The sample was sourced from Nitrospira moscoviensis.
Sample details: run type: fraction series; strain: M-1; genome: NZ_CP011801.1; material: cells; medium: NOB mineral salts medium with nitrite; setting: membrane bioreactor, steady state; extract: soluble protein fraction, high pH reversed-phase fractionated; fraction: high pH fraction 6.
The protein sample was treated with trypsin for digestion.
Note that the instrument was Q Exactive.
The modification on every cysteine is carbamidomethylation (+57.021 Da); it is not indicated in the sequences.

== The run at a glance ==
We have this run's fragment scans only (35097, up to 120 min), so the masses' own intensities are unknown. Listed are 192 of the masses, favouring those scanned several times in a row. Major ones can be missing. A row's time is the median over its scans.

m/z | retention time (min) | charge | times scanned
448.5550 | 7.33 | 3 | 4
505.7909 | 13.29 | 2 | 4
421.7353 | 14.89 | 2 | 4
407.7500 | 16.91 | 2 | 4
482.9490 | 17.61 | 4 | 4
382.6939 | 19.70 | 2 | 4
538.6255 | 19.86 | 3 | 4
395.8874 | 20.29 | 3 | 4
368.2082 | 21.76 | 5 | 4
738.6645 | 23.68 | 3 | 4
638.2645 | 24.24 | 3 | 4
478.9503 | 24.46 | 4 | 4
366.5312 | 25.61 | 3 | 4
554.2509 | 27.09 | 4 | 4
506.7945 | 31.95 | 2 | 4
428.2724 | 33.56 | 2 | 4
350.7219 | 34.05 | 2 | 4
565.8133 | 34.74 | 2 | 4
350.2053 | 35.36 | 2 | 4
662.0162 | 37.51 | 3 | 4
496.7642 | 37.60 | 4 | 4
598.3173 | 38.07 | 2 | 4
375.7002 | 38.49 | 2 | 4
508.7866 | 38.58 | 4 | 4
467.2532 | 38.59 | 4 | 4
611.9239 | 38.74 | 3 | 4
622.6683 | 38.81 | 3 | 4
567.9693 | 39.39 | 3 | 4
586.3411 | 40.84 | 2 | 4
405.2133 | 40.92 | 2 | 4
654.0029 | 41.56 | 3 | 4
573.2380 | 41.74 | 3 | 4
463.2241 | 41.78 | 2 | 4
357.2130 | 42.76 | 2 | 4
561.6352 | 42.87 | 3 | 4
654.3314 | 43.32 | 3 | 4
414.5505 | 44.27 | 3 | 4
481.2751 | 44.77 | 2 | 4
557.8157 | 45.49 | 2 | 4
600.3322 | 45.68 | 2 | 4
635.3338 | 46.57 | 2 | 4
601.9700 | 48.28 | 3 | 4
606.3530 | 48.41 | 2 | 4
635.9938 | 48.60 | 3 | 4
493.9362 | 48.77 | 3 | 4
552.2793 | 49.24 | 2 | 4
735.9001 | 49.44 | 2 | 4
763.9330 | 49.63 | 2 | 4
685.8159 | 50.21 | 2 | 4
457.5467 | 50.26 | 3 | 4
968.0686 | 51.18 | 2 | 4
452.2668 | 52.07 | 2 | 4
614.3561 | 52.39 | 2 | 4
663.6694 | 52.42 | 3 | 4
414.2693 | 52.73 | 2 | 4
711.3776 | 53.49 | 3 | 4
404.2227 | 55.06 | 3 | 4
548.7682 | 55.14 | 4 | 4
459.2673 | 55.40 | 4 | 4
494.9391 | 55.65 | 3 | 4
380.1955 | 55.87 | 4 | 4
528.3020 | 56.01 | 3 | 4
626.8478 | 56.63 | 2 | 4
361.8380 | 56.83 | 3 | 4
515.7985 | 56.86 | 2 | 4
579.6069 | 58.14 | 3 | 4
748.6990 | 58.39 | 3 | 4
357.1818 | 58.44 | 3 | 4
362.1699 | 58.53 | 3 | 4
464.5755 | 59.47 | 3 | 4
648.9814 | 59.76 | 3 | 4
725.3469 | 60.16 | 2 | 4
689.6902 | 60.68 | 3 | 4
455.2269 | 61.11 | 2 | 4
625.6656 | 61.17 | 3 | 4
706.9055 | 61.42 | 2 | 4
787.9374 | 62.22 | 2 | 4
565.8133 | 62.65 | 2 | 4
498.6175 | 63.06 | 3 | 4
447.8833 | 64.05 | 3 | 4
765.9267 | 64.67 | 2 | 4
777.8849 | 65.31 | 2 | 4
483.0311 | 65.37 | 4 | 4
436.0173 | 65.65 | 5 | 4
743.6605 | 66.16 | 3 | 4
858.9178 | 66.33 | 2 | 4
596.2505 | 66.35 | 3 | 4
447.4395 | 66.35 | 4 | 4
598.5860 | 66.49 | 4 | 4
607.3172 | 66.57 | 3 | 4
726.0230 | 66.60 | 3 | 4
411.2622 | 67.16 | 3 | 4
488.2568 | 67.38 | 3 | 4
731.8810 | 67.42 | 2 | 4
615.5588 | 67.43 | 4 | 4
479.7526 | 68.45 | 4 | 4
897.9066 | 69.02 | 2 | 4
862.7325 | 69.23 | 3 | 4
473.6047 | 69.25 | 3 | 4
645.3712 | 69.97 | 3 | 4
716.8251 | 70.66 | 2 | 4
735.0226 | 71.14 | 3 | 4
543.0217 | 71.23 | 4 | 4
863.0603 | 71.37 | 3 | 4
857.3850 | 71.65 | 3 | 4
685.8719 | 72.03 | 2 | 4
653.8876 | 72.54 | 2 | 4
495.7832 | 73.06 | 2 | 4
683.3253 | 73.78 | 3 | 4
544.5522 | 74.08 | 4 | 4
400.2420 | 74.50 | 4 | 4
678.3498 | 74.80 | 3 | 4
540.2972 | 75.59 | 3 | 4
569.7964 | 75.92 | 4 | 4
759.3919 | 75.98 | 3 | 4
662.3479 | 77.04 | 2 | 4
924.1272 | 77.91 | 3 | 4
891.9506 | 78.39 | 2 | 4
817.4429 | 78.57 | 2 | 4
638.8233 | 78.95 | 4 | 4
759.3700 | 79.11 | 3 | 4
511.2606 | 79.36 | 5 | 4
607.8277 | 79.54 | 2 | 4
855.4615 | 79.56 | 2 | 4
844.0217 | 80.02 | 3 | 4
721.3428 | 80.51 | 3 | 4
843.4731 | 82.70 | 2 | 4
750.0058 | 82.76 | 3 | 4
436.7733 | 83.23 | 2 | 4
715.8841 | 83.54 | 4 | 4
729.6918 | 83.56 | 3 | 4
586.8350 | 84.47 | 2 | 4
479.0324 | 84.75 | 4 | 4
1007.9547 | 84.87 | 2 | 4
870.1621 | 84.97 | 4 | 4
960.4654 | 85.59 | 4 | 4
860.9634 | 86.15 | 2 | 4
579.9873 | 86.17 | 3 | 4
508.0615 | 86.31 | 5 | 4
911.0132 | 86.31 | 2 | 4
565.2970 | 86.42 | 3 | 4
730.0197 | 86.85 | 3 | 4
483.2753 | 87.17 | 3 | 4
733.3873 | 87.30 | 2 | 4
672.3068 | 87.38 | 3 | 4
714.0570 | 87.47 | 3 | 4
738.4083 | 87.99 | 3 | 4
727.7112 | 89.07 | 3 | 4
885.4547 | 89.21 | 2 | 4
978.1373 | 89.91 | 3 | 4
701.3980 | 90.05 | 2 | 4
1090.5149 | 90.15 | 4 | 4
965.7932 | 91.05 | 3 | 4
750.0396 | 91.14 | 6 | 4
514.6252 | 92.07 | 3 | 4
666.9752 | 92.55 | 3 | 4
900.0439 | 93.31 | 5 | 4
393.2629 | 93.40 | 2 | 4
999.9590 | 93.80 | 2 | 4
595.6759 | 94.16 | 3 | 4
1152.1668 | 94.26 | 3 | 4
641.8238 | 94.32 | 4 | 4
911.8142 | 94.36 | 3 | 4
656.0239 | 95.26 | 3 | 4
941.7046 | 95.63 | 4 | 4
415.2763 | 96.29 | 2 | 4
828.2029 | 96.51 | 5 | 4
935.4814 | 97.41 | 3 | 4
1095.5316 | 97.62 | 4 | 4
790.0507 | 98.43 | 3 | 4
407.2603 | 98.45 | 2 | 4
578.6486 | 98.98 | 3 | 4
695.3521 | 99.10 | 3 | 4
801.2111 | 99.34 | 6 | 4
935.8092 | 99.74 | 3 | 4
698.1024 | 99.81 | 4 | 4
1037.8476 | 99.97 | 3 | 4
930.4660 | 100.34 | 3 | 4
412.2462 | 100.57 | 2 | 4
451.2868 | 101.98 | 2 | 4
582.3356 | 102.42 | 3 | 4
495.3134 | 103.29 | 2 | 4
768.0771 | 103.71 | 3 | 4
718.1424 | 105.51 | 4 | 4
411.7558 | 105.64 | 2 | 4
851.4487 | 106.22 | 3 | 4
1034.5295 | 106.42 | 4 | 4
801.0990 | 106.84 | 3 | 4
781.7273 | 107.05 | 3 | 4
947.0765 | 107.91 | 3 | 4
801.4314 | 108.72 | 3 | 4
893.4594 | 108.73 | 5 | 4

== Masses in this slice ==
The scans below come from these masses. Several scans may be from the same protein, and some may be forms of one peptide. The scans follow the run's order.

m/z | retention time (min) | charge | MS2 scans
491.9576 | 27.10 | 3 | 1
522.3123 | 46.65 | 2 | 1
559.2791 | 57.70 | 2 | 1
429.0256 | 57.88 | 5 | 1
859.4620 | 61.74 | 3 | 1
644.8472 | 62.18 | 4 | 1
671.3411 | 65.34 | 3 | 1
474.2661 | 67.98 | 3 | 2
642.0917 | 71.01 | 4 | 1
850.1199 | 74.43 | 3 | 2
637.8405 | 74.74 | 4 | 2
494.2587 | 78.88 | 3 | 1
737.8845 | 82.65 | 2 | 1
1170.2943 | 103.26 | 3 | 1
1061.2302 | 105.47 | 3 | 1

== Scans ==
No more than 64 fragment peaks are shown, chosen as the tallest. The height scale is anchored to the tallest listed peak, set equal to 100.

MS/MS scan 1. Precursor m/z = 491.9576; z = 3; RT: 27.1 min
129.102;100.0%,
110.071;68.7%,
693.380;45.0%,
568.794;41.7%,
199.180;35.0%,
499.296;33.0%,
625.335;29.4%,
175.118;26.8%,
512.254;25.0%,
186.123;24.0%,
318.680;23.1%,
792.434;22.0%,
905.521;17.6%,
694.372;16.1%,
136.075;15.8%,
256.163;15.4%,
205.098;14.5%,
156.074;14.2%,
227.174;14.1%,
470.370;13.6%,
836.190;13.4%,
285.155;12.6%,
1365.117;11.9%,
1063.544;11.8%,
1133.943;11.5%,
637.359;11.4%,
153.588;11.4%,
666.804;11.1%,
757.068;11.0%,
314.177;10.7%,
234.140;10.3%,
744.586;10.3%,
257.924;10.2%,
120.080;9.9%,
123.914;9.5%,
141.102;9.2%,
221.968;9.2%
Rank 1: GKQGVVLVGHGGIPR
Match probability: 99%
Marked peaks: 110.071 imm(H), 175.118 y1, 186.123 b2, 256.163 int GVV, 285.155 int QGV, 314.177 b3, 318.680 y6^2+, 499.296 y5, 693.380 y7, 792.434 y8, 905.521 y9

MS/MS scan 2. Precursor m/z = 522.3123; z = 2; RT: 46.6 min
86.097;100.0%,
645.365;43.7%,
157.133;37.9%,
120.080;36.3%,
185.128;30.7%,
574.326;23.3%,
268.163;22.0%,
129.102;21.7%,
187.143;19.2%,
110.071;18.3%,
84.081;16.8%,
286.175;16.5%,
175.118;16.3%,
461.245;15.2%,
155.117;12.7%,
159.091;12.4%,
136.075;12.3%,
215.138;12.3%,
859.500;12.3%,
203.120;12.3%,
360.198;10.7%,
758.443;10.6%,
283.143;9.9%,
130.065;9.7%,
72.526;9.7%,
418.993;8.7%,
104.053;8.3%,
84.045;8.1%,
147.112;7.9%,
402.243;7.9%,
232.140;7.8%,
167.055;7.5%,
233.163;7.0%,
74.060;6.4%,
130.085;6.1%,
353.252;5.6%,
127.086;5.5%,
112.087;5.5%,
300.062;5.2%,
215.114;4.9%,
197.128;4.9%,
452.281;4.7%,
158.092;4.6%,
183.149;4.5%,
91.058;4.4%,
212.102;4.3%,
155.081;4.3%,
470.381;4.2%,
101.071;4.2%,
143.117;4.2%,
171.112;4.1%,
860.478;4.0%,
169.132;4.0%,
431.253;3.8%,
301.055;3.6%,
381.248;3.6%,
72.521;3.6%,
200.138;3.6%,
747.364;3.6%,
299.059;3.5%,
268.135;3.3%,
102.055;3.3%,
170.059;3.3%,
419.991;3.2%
Rank 1: ALTIALTGAGR
Match probability: 99%
Marked peaks: 74.060 imm(T), 86.097 imm(L/I), 112.087 imm(R-NH3), 157.133 a2, 158.092 y1-NH3, 175.118 y1, 185.128 b2, 187.143 int LT-CO, 197.128 int LT-H2O, 215.114 y2-NH3, 215.138 int LT, 232.140 y2, 268.163 b3-H2O, 286.175 b3, 360.198 y4, 381.248 b4-H2O, 452.281 b5-H2O, 461.245 y5, 574.326 y6, 645.365 y7, 758.443 y8, 859.500 y9

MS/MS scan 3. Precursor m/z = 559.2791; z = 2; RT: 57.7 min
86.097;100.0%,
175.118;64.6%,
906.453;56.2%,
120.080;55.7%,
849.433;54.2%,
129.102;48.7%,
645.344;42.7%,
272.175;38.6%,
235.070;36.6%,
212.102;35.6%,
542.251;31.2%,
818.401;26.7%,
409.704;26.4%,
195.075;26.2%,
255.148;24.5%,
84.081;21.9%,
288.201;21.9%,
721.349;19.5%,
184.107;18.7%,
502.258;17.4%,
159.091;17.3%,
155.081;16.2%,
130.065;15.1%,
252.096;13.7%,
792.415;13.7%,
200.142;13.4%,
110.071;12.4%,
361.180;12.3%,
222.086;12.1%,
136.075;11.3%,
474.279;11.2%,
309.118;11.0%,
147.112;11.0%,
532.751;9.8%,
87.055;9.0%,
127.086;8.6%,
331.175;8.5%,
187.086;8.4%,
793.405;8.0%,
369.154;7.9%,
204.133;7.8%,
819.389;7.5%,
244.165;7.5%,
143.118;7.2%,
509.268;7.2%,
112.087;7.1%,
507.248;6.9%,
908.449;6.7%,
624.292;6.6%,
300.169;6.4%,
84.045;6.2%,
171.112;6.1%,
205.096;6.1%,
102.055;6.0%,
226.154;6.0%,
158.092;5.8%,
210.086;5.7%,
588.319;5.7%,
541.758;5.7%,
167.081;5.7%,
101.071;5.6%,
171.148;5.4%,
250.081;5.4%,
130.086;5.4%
Rank 1: NPGGFGNWIR
Match probability: 99%
Marked peaks: 86.097 imm(L/I), 87.055 a1, 112.087 imm(R-NH3), 120.080 imm(F), 127.086 int PG-CO, 155.081 int PG, 158.092 y1-NH3, 159.091 imm(W), 175.118 y1, 184.107 a2, 195.075 b2-NH3, 205.096 int GF, 212.102 b2, 252.096 b3-NH3, 272.175 int WI-CO, 288.201 y2, 300.169 int WI, 309.118 b4-NH3, 474.279 y3, 502.258 y9^2+, 588.319 y4, 645.344 y5, 792.415 y6, 849.433 y7, 906.453 y8

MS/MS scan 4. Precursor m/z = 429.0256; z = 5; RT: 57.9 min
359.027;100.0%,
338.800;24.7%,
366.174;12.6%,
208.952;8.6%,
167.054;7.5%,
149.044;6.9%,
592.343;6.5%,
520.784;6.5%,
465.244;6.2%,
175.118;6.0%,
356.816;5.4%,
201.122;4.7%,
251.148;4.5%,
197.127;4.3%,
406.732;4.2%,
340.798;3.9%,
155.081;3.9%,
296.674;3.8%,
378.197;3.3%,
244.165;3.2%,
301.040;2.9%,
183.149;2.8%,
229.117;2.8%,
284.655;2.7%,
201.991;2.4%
Rank 1: IHDVFLEHVMQQAPGYKK isolated at M+1
Match probability: 60%
Marked peaks: 251.148 b2, 296.674 y5^2+, 366.174 b3, 465.244 b4, 592.343 y5

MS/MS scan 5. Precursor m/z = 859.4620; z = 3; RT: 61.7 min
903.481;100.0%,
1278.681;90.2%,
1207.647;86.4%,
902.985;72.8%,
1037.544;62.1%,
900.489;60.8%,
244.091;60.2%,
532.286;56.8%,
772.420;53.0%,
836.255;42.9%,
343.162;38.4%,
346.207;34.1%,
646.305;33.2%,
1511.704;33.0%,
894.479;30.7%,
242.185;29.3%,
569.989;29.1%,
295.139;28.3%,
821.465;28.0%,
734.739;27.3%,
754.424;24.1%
Rank 1: LKDQVTSPGGTTIAGLHQLEQGGLR
Match probability: 90%
Marked peaks: 242.185 b2, 244.091 int DQ, 343.162 int DQV, 772.420 b7, 894.479 b18-NH3^2+, 900.489 y8, 902.985 b18^2+, 903.481 b18^2+ iso1, 1037.544 y9, 1207.647 y11, 1278.681 y12

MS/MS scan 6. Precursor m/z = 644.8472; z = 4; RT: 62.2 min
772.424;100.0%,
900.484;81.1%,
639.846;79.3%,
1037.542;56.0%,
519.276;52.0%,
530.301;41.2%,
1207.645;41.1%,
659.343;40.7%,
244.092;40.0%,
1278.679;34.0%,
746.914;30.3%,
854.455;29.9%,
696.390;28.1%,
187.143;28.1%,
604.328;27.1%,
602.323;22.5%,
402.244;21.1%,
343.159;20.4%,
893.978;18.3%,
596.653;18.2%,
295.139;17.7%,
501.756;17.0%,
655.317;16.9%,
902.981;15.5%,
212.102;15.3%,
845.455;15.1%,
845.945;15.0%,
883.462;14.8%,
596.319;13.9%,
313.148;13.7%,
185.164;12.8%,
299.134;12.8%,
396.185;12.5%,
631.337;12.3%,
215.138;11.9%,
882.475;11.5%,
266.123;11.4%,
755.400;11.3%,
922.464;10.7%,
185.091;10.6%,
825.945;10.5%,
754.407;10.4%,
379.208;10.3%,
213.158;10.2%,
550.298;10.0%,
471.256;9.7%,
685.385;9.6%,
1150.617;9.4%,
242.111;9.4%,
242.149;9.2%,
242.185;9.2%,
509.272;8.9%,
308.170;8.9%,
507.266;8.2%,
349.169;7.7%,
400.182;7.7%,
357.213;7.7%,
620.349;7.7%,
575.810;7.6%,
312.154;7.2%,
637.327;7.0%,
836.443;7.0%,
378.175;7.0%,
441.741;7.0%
The same neutral mass as scan 5, in a different charge state and at about the same time. The peaks in common include that scan's b2, b7, b18^2+, y8, y9, y11 and y12.
Rank 1: LKDQVTSPGGTTIAGLHQLEQGGLR
Match probability: 99%
Marked peaks: 185.091 int SP, 187.143 int TI-CO, 212.102 int PGG, 215.138 int TI, 242.111 int SPG, 242.149 int QL, 242.185 b2, 244.092 int DQ, 266.123 int HQ, 299.134 int SPGG, 308.170 int GLH, 313.148 int PGGT, 343.159 int DQV, 357.213 b3, 379.208 int LHQ, 402.244 y4, 441.741 y8-H2O^2+, 471.256 int KDQV, 519.276 y9^2+, 530.301 y5, 602.323 b18^3+, 604.328 y11^2+, 631.337 y19^3+, 639.846 y12^2+, 659.343 y6, 685.385 b6, 696.390 y13^2+, 746.914 y14^2+, 754.407 b7-H2O, 772.424 b7, 825.945 y16^2+, 845.455 y17-H2O^2+, 845.945 y17-NH3^2+, 854.455 y17^2+, 882.475 y8-H2O, 883.462 y8-NH3, 893.978 b18-H2O^2+, 900.484 y8, 902.981 b18^2+, 1037.542 y9, 1150.617 y10, 1207.645 y11, 1278.679 y12

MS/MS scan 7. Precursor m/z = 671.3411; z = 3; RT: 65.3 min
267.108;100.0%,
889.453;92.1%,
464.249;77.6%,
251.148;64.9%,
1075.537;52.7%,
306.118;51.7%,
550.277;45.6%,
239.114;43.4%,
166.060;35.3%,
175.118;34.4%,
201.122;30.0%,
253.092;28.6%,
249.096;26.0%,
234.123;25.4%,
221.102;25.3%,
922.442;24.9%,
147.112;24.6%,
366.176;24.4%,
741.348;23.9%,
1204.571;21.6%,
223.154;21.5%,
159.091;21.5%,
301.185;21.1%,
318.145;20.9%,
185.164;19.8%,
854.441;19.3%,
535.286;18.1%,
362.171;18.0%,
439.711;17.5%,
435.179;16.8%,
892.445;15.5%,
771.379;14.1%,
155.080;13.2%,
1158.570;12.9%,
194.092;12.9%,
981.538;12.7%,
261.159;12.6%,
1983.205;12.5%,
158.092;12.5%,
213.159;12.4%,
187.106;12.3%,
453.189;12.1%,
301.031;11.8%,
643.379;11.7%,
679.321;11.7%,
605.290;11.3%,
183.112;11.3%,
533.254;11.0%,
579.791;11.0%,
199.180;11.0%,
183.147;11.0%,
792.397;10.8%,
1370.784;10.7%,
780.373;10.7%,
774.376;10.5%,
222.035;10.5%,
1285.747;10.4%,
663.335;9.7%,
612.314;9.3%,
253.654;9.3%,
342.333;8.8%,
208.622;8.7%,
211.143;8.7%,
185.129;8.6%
Rank 1: IHDVFLEHVMQQAPGYK
Match probability: 90%
Marked peaks: 147.112 y1, 223.154 a2, 251.148 b2, 318.145 int PGY, 362.171 int DVF, 366.176 b3, 464.249 y4, 535.286 y5, 579.791 y10^2+, 612.314 b5, 663.335 y6, 774.376 y13^2+, 854.441 b7, 922.442 y8, 1158.570 y10

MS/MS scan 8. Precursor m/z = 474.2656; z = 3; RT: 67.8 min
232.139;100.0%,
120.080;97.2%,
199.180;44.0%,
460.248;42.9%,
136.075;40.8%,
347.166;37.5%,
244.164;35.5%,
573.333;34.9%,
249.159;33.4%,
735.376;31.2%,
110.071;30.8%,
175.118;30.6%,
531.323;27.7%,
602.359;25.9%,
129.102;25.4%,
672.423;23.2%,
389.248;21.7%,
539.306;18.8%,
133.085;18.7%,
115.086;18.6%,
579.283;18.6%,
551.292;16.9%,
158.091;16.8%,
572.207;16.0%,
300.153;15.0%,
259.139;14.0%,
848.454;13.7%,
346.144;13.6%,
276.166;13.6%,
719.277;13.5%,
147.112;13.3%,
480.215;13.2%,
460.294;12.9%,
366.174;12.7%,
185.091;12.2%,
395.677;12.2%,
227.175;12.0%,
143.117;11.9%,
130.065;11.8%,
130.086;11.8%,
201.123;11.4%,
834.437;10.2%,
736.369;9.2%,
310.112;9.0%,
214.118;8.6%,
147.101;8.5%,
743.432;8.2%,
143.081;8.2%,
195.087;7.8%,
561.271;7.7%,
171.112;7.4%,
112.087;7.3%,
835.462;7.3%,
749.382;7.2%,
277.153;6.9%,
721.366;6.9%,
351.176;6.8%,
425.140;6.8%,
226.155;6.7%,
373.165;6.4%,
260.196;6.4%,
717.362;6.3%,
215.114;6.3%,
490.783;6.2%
Rank 1: EVHGGVVGLLLDGR
Match probability: 99%
Marked peaks: 110.071 imm(H), 112.087 imm(R-NH3), 158.091 y1-NH3, 175.118 y1, 201.123 a2, 214.118 int GGV, 215.114 y2-NH3, 232.139 y2, 347.166 y3, 351.176 int VHGG, 366.174 b3, 460.248 y4, 480.215 b5, 551.292 a6, 561.271 b6-H2O, 573.333 y5, 579.283 b6, 717.362 b8-H2O, 735.376 b8, 743.432 y7, 848.454 b9
Apparently also in the isolation window: FDGHDFVAAALTR (3+, m/z 473.90): 276.166 y2, 389.248 y3, 531.323 y5, 572.207 b5, 602.359 y6, 719.277 b6

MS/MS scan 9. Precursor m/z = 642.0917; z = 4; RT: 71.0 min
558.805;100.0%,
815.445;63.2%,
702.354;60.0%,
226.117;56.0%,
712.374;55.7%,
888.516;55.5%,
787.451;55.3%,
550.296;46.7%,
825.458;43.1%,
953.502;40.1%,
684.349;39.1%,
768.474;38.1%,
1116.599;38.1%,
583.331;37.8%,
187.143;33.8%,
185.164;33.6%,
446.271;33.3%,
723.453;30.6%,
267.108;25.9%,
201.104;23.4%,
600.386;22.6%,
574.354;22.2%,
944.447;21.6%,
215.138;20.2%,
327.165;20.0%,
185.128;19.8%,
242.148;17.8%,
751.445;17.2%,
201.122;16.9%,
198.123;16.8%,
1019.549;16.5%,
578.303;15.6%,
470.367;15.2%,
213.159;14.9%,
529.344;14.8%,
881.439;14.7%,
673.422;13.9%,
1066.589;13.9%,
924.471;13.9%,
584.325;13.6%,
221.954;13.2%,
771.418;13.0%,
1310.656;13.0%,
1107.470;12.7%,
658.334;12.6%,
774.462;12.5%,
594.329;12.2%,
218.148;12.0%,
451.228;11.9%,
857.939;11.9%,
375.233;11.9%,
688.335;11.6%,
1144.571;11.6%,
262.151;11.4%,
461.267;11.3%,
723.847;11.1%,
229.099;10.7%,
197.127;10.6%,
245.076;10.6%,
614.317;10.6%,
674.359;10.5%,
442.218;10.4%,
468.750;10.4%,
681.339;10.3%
Rank 1: M[Oxidation]VRPTTIPQTLDELQIEHAISR isolated at M+1
Match probability: 98%
Marked peaks: 229.099 b2-H2O, 262.151 y2, 327.165 int PQT, 375.233 y3, 446.271 y4, 451.228 int IEHA, 468.750 y8-NH3^2+, 583.331 y5, 674.359 a6, 684.349 b6-H2O, 702.354 b6, 712.374 y6, 751.445 b7-CH4SO, 787.451 a7, 815.445 b7, 825.458 y7, 953.502 y8, 1066.589 y9, 1310.656 y11

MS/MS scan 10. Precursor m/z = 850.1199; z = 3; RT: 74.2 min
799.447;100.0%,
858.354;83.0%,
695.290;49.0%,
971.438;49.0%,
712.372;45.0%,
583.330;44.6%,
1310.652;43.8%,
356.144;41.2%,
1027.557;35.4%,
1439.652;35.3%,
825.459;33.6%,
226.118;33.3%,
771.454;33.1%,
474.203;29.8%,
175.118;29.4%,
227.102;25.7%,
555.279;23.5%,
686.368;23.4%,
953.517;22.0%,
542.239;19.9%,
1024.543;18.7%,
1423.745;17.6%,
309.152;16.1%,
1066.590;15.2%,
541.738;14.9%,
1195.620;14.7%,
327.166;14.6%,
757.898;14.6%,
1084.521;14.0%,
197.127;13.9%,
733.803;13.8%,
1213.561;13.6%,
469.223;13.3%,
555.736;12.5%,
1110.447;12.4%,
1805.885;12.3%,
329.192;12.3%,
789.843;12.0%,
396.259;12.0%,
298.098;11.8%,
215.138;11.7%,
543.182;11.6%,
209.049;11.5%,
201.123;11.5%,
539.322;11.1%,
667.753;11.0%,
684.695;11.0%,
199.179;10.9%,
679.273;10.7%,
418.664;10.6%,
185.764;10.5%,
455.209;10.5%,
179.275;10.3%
Rank 1: MVRPTTIPQTLDELQIEHAISR
Match probability: 99%
Marked peaks: 175.118 y1, 309.152 int PQT-H2O, 327.166 int PQT, 555.279 int PQTLD, 583.330 y5, 686.368 b6, 712.372 y6, 771.454 a7, 799.447 b7, 825.459 y7, 953.517 y8, 1024.543 b9, 1066.590 y9, 1195.620 y10, 1310.652 y11, 1423.745 y12
Apparently also in the isolation window: MNHCLPHGYPEELLYSICCR (3+, m/z 850.37): 695.290 y5, 858.354 y6, 971.438 y7, 1084.521 y8, 1213.561 y9, 1439.652 y11

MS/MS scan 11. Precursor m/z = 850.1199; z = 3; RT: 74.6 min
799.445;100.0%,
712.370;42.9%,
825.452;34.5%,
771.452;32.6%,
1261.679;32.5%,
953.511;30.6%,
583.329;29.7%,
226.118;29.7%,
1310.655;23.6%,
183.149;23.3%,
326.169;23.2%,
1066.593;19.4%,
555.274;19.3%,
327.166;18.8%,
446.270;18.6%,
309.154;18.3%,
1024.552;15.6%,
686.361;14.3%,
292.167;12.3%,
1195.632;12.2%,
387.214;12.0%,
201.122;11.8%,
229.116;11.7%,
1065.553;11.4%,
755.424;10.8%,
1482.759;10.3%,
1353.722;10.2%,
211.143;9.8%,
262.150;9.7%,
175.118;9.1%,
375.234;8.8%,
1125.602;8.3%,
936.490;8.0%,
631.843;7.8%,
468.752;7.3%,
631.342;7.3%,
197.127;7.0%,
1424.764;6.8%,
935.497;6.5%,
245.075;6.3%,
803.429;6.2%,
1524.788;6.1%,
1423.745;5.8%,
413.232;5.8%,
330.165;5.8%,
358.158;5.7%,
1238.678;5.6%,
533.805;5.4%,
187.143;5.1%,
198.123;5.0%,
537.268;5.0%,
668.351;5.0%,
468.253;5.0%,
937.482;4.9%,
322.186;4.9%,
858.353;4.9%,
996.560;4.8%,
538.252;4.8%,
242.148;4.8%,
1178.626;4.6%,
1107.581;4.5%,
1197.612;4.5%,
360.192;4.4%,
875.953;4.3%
The same precursor as scan 10 and at about the same time. Recurring here: scan 10's y5, y6, y7, y8, y9, y10, y11 and y12.
Rank 1: MVRPTTIPQTLDELQIEHAISR
Match probability: 99%
Marked peaks: 175.118 y1, 183.149 int IP-CO, 198.123 int PQ-CO, 201.122 int IS, 211.143 int IP, 226.118 int PQ, 229.116 int LD, 242.148 int LQ, 245.075 int DE, 262.150 y2, 292.167 y5^2+, 309.154 int PQT-H2O, 322.186 int HAI, 327.166 int PQT, 330.165 int TLD, 358.158 int LDE, 375.234 y3, 387.214 b3, 413.232 y7^2+, 446.270 y4, 468.253 y8-H2O^2+, 533.805 y9^2+, 555.274 int PQTLD, 583.329 y5, 668.351 b6-H2O, 686.361 b6, 712.370 y6, 771.452 a7, 799.445 b7, 825.452 y7, 935.497 y8-H2O, 936.490 y8-NH3, 953.511 y8, 996.560 a9, 1024.552 b9, 1066.593 y9, 1107.581 b10-H2O, 1125.602 b10, 1195.632 y10, 1238.678 b11, 1310.655 y11, 1353.722 b12, 1423.745 y12, 1482.759 b13, 1524.788 y13

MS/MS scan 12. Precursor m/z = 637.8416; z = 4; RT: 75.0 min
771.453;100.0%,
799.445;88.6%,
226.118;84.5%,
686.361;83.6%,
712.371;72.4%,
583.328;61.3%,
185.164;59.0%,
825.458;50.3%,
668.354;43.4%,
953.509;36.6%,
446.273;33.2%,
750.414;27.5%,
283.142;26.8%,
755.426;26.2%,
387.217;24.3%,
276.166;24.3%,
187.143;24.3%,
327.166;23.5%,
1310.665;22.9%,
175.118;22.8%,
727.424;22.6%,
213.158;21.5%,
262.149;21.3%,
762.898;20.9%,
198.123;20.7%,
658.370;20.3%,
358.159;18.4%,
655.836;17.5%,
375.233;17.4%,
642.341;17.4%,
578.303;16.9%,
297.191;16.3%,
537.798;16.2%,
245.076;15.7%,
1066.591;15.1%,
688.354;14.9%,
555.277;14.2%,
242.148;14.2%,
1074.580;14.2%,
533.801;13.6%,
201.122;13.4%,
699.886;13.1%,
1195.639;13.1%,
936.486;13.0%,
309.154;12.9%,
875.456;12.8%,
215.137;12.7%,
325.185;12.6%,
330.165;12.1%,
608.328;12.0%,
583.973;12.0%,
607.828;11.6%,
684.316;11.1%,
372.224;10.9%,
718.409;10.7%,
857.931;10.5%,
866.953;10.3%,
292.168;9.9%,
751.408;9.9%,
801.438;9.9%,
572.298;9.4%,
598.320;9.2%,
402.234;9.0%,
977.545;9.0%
Same neutral mass as scan 10, at another charge. Shared peaks include scan 10's y1, y5, y6, y7, y8, y9, y10 and y11.
Rank 1: MVRPTTIPQTLDELQIEHAISR
Match probability: 99%
Marked peaks: 175.118 y1, 187.143 int TI-CO, 198.123 int PQ-CO, 201.122 int IS, 215.137 int TI, 226.118 int PQ, 242.148 int LQ, 245.076 int DE, 262.149 y2, 292.168 y5^2+, 309.154 int PQT-H2O, 327.166 int PQT, 330.165 int TLD, 358.159 int LDE, 375.233 y3, 387.217 b3, 446.273 y4, 533.801 y9^2+, 555.277 int PQTLD, 583.328 y5, 583.973 y15^3+, 598.320 y10^2+, 655.836 y11^2+, 658.370 a6, 668.354 b6-H2O, 684.316 int PQTLDE, 686.361 b6, 712.371 y6, 762.898 y13^2+, 771.453 a7, 799.445 b7, 825.458 y7, 875.456 y15^2+, 936.486 y8-NH3, 953.509 y8, 1066.591 y9, 1195.639 y10, 1310.665 y11

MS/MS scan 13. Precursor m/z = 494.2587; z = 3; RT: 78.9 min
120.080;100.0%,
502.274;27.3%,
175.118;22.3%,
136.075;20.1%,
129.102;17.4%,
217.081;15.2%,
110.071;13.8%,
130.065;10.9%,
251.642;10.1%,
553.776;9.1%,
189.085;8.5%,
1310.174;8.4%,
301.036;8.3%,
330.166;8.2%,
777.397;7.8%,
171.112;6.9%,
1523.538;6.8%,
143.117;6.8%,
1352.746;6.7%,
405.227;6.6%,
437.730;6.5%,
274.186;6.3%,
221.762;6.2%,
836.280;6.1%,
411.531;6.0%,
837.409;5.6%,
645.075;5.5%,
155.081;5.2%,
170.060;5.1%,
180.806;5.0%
Rank 1: SEILYPGAFPMVR isolated at M+1
Match probability: 99%
Marked peaks: 120.080 imm(F), 136.075 imm(Y), 155.081 int PG, 175.118 y1, 189.085 a2, 217.081 b2, 251.642 y4^2+, 274.186 y2, 330.166 b3, 405.227 y3, 437.730 y8^2+, 502.274 y4, 777.397 y7

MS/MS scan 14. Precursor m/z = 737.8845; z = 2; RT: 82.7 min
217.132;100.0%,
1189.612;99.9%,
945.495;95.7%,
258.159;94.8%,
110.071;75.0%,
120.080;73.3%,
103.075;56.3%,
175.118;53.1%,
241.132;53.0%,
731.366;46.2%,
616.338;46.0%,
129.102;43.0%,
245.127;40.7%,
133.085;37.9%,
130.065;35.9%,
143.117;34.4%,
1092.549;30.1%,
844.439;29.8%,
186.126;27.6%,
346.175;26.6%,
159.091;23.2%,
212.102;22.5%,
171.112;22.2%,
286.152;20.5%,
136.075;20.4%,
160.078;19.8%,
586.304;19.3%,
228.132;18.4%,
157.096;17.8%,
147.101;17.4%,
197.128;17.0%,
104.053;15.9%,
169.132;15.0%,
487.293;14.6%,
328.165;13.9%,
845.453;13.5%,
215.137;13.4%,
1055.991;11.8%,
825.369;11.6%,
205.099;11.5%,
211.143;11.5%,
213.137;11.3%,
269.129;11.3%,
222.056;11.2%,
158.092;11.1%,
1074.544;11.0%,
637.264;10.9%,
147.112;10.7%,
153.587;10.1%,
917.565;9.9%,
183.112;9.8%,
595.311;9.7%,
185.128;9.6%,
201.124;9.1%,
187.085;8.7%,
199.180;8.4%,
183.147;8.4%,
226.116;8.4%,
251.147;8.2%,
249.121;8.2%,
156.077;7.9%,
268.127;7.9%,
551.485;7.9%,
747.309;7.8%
Rank 1: WVPFTIDEQALR
Match probability: 99%
Marked peaks: 120.080 imm(F), 158.092 y1-NH3, 159.091 imm(W), 169.132 int VP-CO, 175.118 y1, 185.128 int AL, 197.128 int VP, 215.137 int TI, 217.132 int PF-CO, 245.127 int PF, 249.121 int FT, 258.159 a2, 286.152 b2, 328.165 int PFT-H2O, 346.175 int PFT, 487.293 y4, 586.304 y10-H2O^2+, 595.311 y10^2+, 616.338 y5, 731.366 y6, 844.439 y7, 945.495 y8, 1074.544 y9-H2O, 1092.549 y9, 1189.612 y10

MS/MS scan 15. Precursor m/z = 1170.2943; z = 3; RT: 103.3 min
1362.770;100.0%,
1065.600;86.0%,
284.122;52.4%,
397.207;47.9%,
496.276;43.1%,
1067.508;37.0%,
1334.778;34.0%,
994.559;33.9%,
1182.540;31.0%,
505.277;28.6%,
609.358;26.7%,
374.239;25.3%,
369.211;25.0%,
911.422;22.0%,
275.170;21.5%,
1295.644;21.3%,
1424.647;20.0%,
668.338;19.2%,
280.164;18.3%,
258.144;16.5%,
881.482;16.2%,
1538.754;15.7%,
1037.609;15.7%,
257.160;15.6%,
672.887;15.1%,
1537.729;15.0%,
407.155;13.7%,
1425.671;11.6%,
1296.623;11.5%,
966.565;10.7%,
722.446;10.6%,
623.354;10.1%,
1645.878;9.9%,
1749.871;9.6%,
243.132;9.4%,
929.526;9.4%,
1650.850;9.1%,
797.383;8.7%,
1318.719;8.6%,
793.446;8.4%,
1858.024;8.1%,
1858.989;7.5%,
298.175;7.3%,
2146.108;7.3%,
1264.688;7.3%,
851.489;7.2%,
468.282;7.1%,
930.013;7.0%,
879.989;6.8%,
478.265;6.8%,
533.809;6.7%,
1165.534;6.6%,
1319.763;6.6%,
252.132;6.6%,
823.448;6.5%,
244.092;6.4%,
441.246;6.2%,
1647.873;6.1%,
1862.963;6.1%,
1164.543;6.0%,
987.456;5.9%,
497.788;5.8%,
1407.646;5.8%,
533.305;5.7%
Rank 1: ATRGPGEVLLAPTVPGEIVIIELDGVNEYMVQK isolated at M+1
Match probability: 99%
Marked peaks: 243.132 int EI, 244.092 int NE, 257.160 y2-H2O, 258.144 y2-NH3, 275.170 y2, 280.164 int PTV-H2O, 284.122 int PGE, 298.175 int PTV, 369.211 int APTV, 374.239 y3, 397.207 int PGEI, 407.155 int NEY, 441.246 b9^2+, 496.276 int PGEVL, 497.788 b10^2+, 505.277 y4, 533.305 b11^2+, 533.809 b11^2+ iso1, 609.358 int PGEVLL, 623.354 b13-H2O^2+, 668.338 y5, 672.887 b14-H2O^2+, 797.383 y6, 823.448 b17^2+, 879.989 b18^2+, 881.482 b9, 911.422 y7, 929.526 b19^2+, 966.565 a10, 994.559 b10, 1037.609 a11, 1065.600 b11, 1067.508 y9, 1164.543 y10-H2O, 1165.534 y10-NH3, 1182.540 y10, 1295.644 y11, 1334.778 a14, 1362.770 b14, 1407.646 y12-NH3, 1424.647 y12, 1537.729 y13, 1645.878 b17, 1650.850 y14, 1858.024 b19, 1862.963 y16, 2146.108 y19

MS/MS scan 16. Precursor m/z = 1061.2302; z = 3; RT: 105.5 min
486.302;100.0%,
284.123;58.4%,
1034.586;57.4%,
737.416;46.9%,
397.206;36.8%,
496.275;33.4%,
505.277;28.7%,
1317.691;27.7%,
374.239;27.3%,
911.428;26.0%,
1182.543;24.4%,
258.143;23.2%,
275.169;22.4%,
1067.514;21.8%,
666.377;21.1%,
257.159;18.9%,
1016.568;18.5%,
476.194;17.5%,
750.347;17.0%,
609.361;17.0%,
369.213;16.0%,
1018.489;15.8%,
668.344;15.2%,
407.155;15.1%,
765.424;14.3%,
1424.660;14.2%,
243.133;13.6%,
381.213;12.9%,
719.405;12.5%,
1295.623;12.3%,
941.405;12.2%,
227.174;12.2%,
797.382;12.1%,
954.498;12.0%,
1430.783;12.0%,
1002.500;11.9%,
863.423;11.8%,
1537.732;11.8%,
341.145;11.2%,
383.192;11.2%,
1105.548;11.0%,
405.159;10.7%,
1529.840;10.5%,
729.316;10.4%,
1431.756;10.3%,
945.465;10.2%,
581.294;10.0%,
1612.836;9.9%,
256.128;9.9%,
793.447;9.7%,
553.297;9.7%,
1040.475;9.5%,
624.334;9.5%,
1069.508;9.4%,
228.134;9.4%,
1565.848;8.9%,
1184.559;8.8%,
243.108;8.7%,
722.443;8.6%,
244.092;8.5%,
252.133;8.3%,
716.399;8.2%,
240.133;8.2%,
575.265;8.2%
Rank 1: GPGEVLLAPTVPGEIVIIELDGVNEYMVQK isolated at M+2
Match probability: 99%
Marked peaks: 227.174 int LL, 228.134 int VQ, 243.133 int EI, 244.092 int NE, 257.159 y2-H2O, 258.143 y2-NH3, 275.169 y2, 284.123 int PGE, 341.145 b4, 369.213 int APTV, 374.239 y3, 383.192 int PGEV, 397.206 int PGEI, 407.155 int NEY, 496.275 int PGEVL, 505.277 y4, 553.297 b6, 581.294 int PTVPGE, 609.361 int PGEVLL, 666.377 b7, 668.344 y5, 719.405 b8-H2O, 737.416 b8, 797.382 y6, 911.428 y7, 1016.568 b11-H2O, 1034.586 b11, 1067.514 y9, 1182.543 y10, 1295.623 y11, 1317.691 b14, 1424.660 y12, 1430.783 b15, 1529.840 b16, 1537.732 y13

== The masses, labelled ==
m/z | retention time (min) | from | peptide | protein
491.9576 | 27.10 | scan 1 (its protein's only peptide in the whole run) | GKQGVVLVGHGGIPR | Sirohydrochlorin cobaltochelatase (A0A0K2G6I7) (rests on one peptide)
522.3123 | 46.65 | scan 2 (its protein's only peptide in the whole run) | ALTIALTGAGR | Transcriptional regulator, MarR family (A0A0K2GC37) (rests on one peptide)
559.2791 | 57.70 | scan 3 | NPGGFGNWIR | TIGR00266 family protein (A0A0K2GJ25)
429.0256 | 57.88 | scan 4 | IHDVFLEHVMQQAPGYKK isolated at M+1 (uncertain) | Methylaspartate mutase (A0A0K2GFF6), if the peptide is right
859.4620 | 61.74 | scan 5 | LKDQVTSPGGTTIAGLHQLEQGGLR | proC
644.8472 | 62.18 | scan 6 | LKDQVTSPGGTTIAGLHQLEQGGLR | proC
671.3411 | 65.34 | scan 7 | IHDVFLEHVMQQAPGYK | Methylaspartate mutase (A0A0K2GFF6)
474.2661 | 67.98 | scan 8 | EVHGGVVGLLLDGR | Methylaspartate mutase (A0A0K2GFF6)
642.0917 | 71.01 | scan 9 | M[Oxidation]VRPTTIPQTLDELQIEHAISR isolated at M+1 | Methylaspartate mutase (A0A0K2GFF6)
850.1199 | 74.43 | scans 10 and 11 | MVRPTTIPQTLDELQIEHAISR | Methylaspartate mutase (A0A0K2GFF6)
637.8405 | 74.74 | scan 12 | MVRPTTIPQTLDELQIEHAISR | Methylaspartate mutase (A0A0K2GFF6)
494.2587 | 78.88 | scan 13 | SEILYPGAFPMVR isolated at M+1 | TIGR00266 family protein (A0A0K2GJ25)
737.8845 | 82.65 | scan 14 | WVPFTIDEQALR | Methylaspartate mutase (A0A0K2GFF6)
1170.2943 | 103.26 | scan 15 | ATRGPGEVLLAPTVPGEIVIIELDGVNEYMVQK isolated at M+1 | TIGR00266 family protein (A0A0K2GJ25)
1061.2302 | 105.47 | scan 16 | GPGEVLLAPTVPGEIVIIELDGVNEYMVQK isolated at M+2 | TIGR00266 family protein (A0A0K2GJ25)

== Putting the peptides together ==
- Scans 3, 13, 15 and 16: 4 peptides of TIGR00266 family protein (NITMOv2_4561, A0A0K2GJ25). These scans cover residues 3-15, 69-101 and 211-220 of its 227 residues.
- Scans 7, 8, 9, 10, 11, 12 and 14: 4 peptides of Methylaspartate mutase (NITMOv2_3302, A0A0K2GFF6). These scans cover residues 248-264, 345-356, 363-384 and 570-583 of its 615 residues. Scan 4 may belong here too.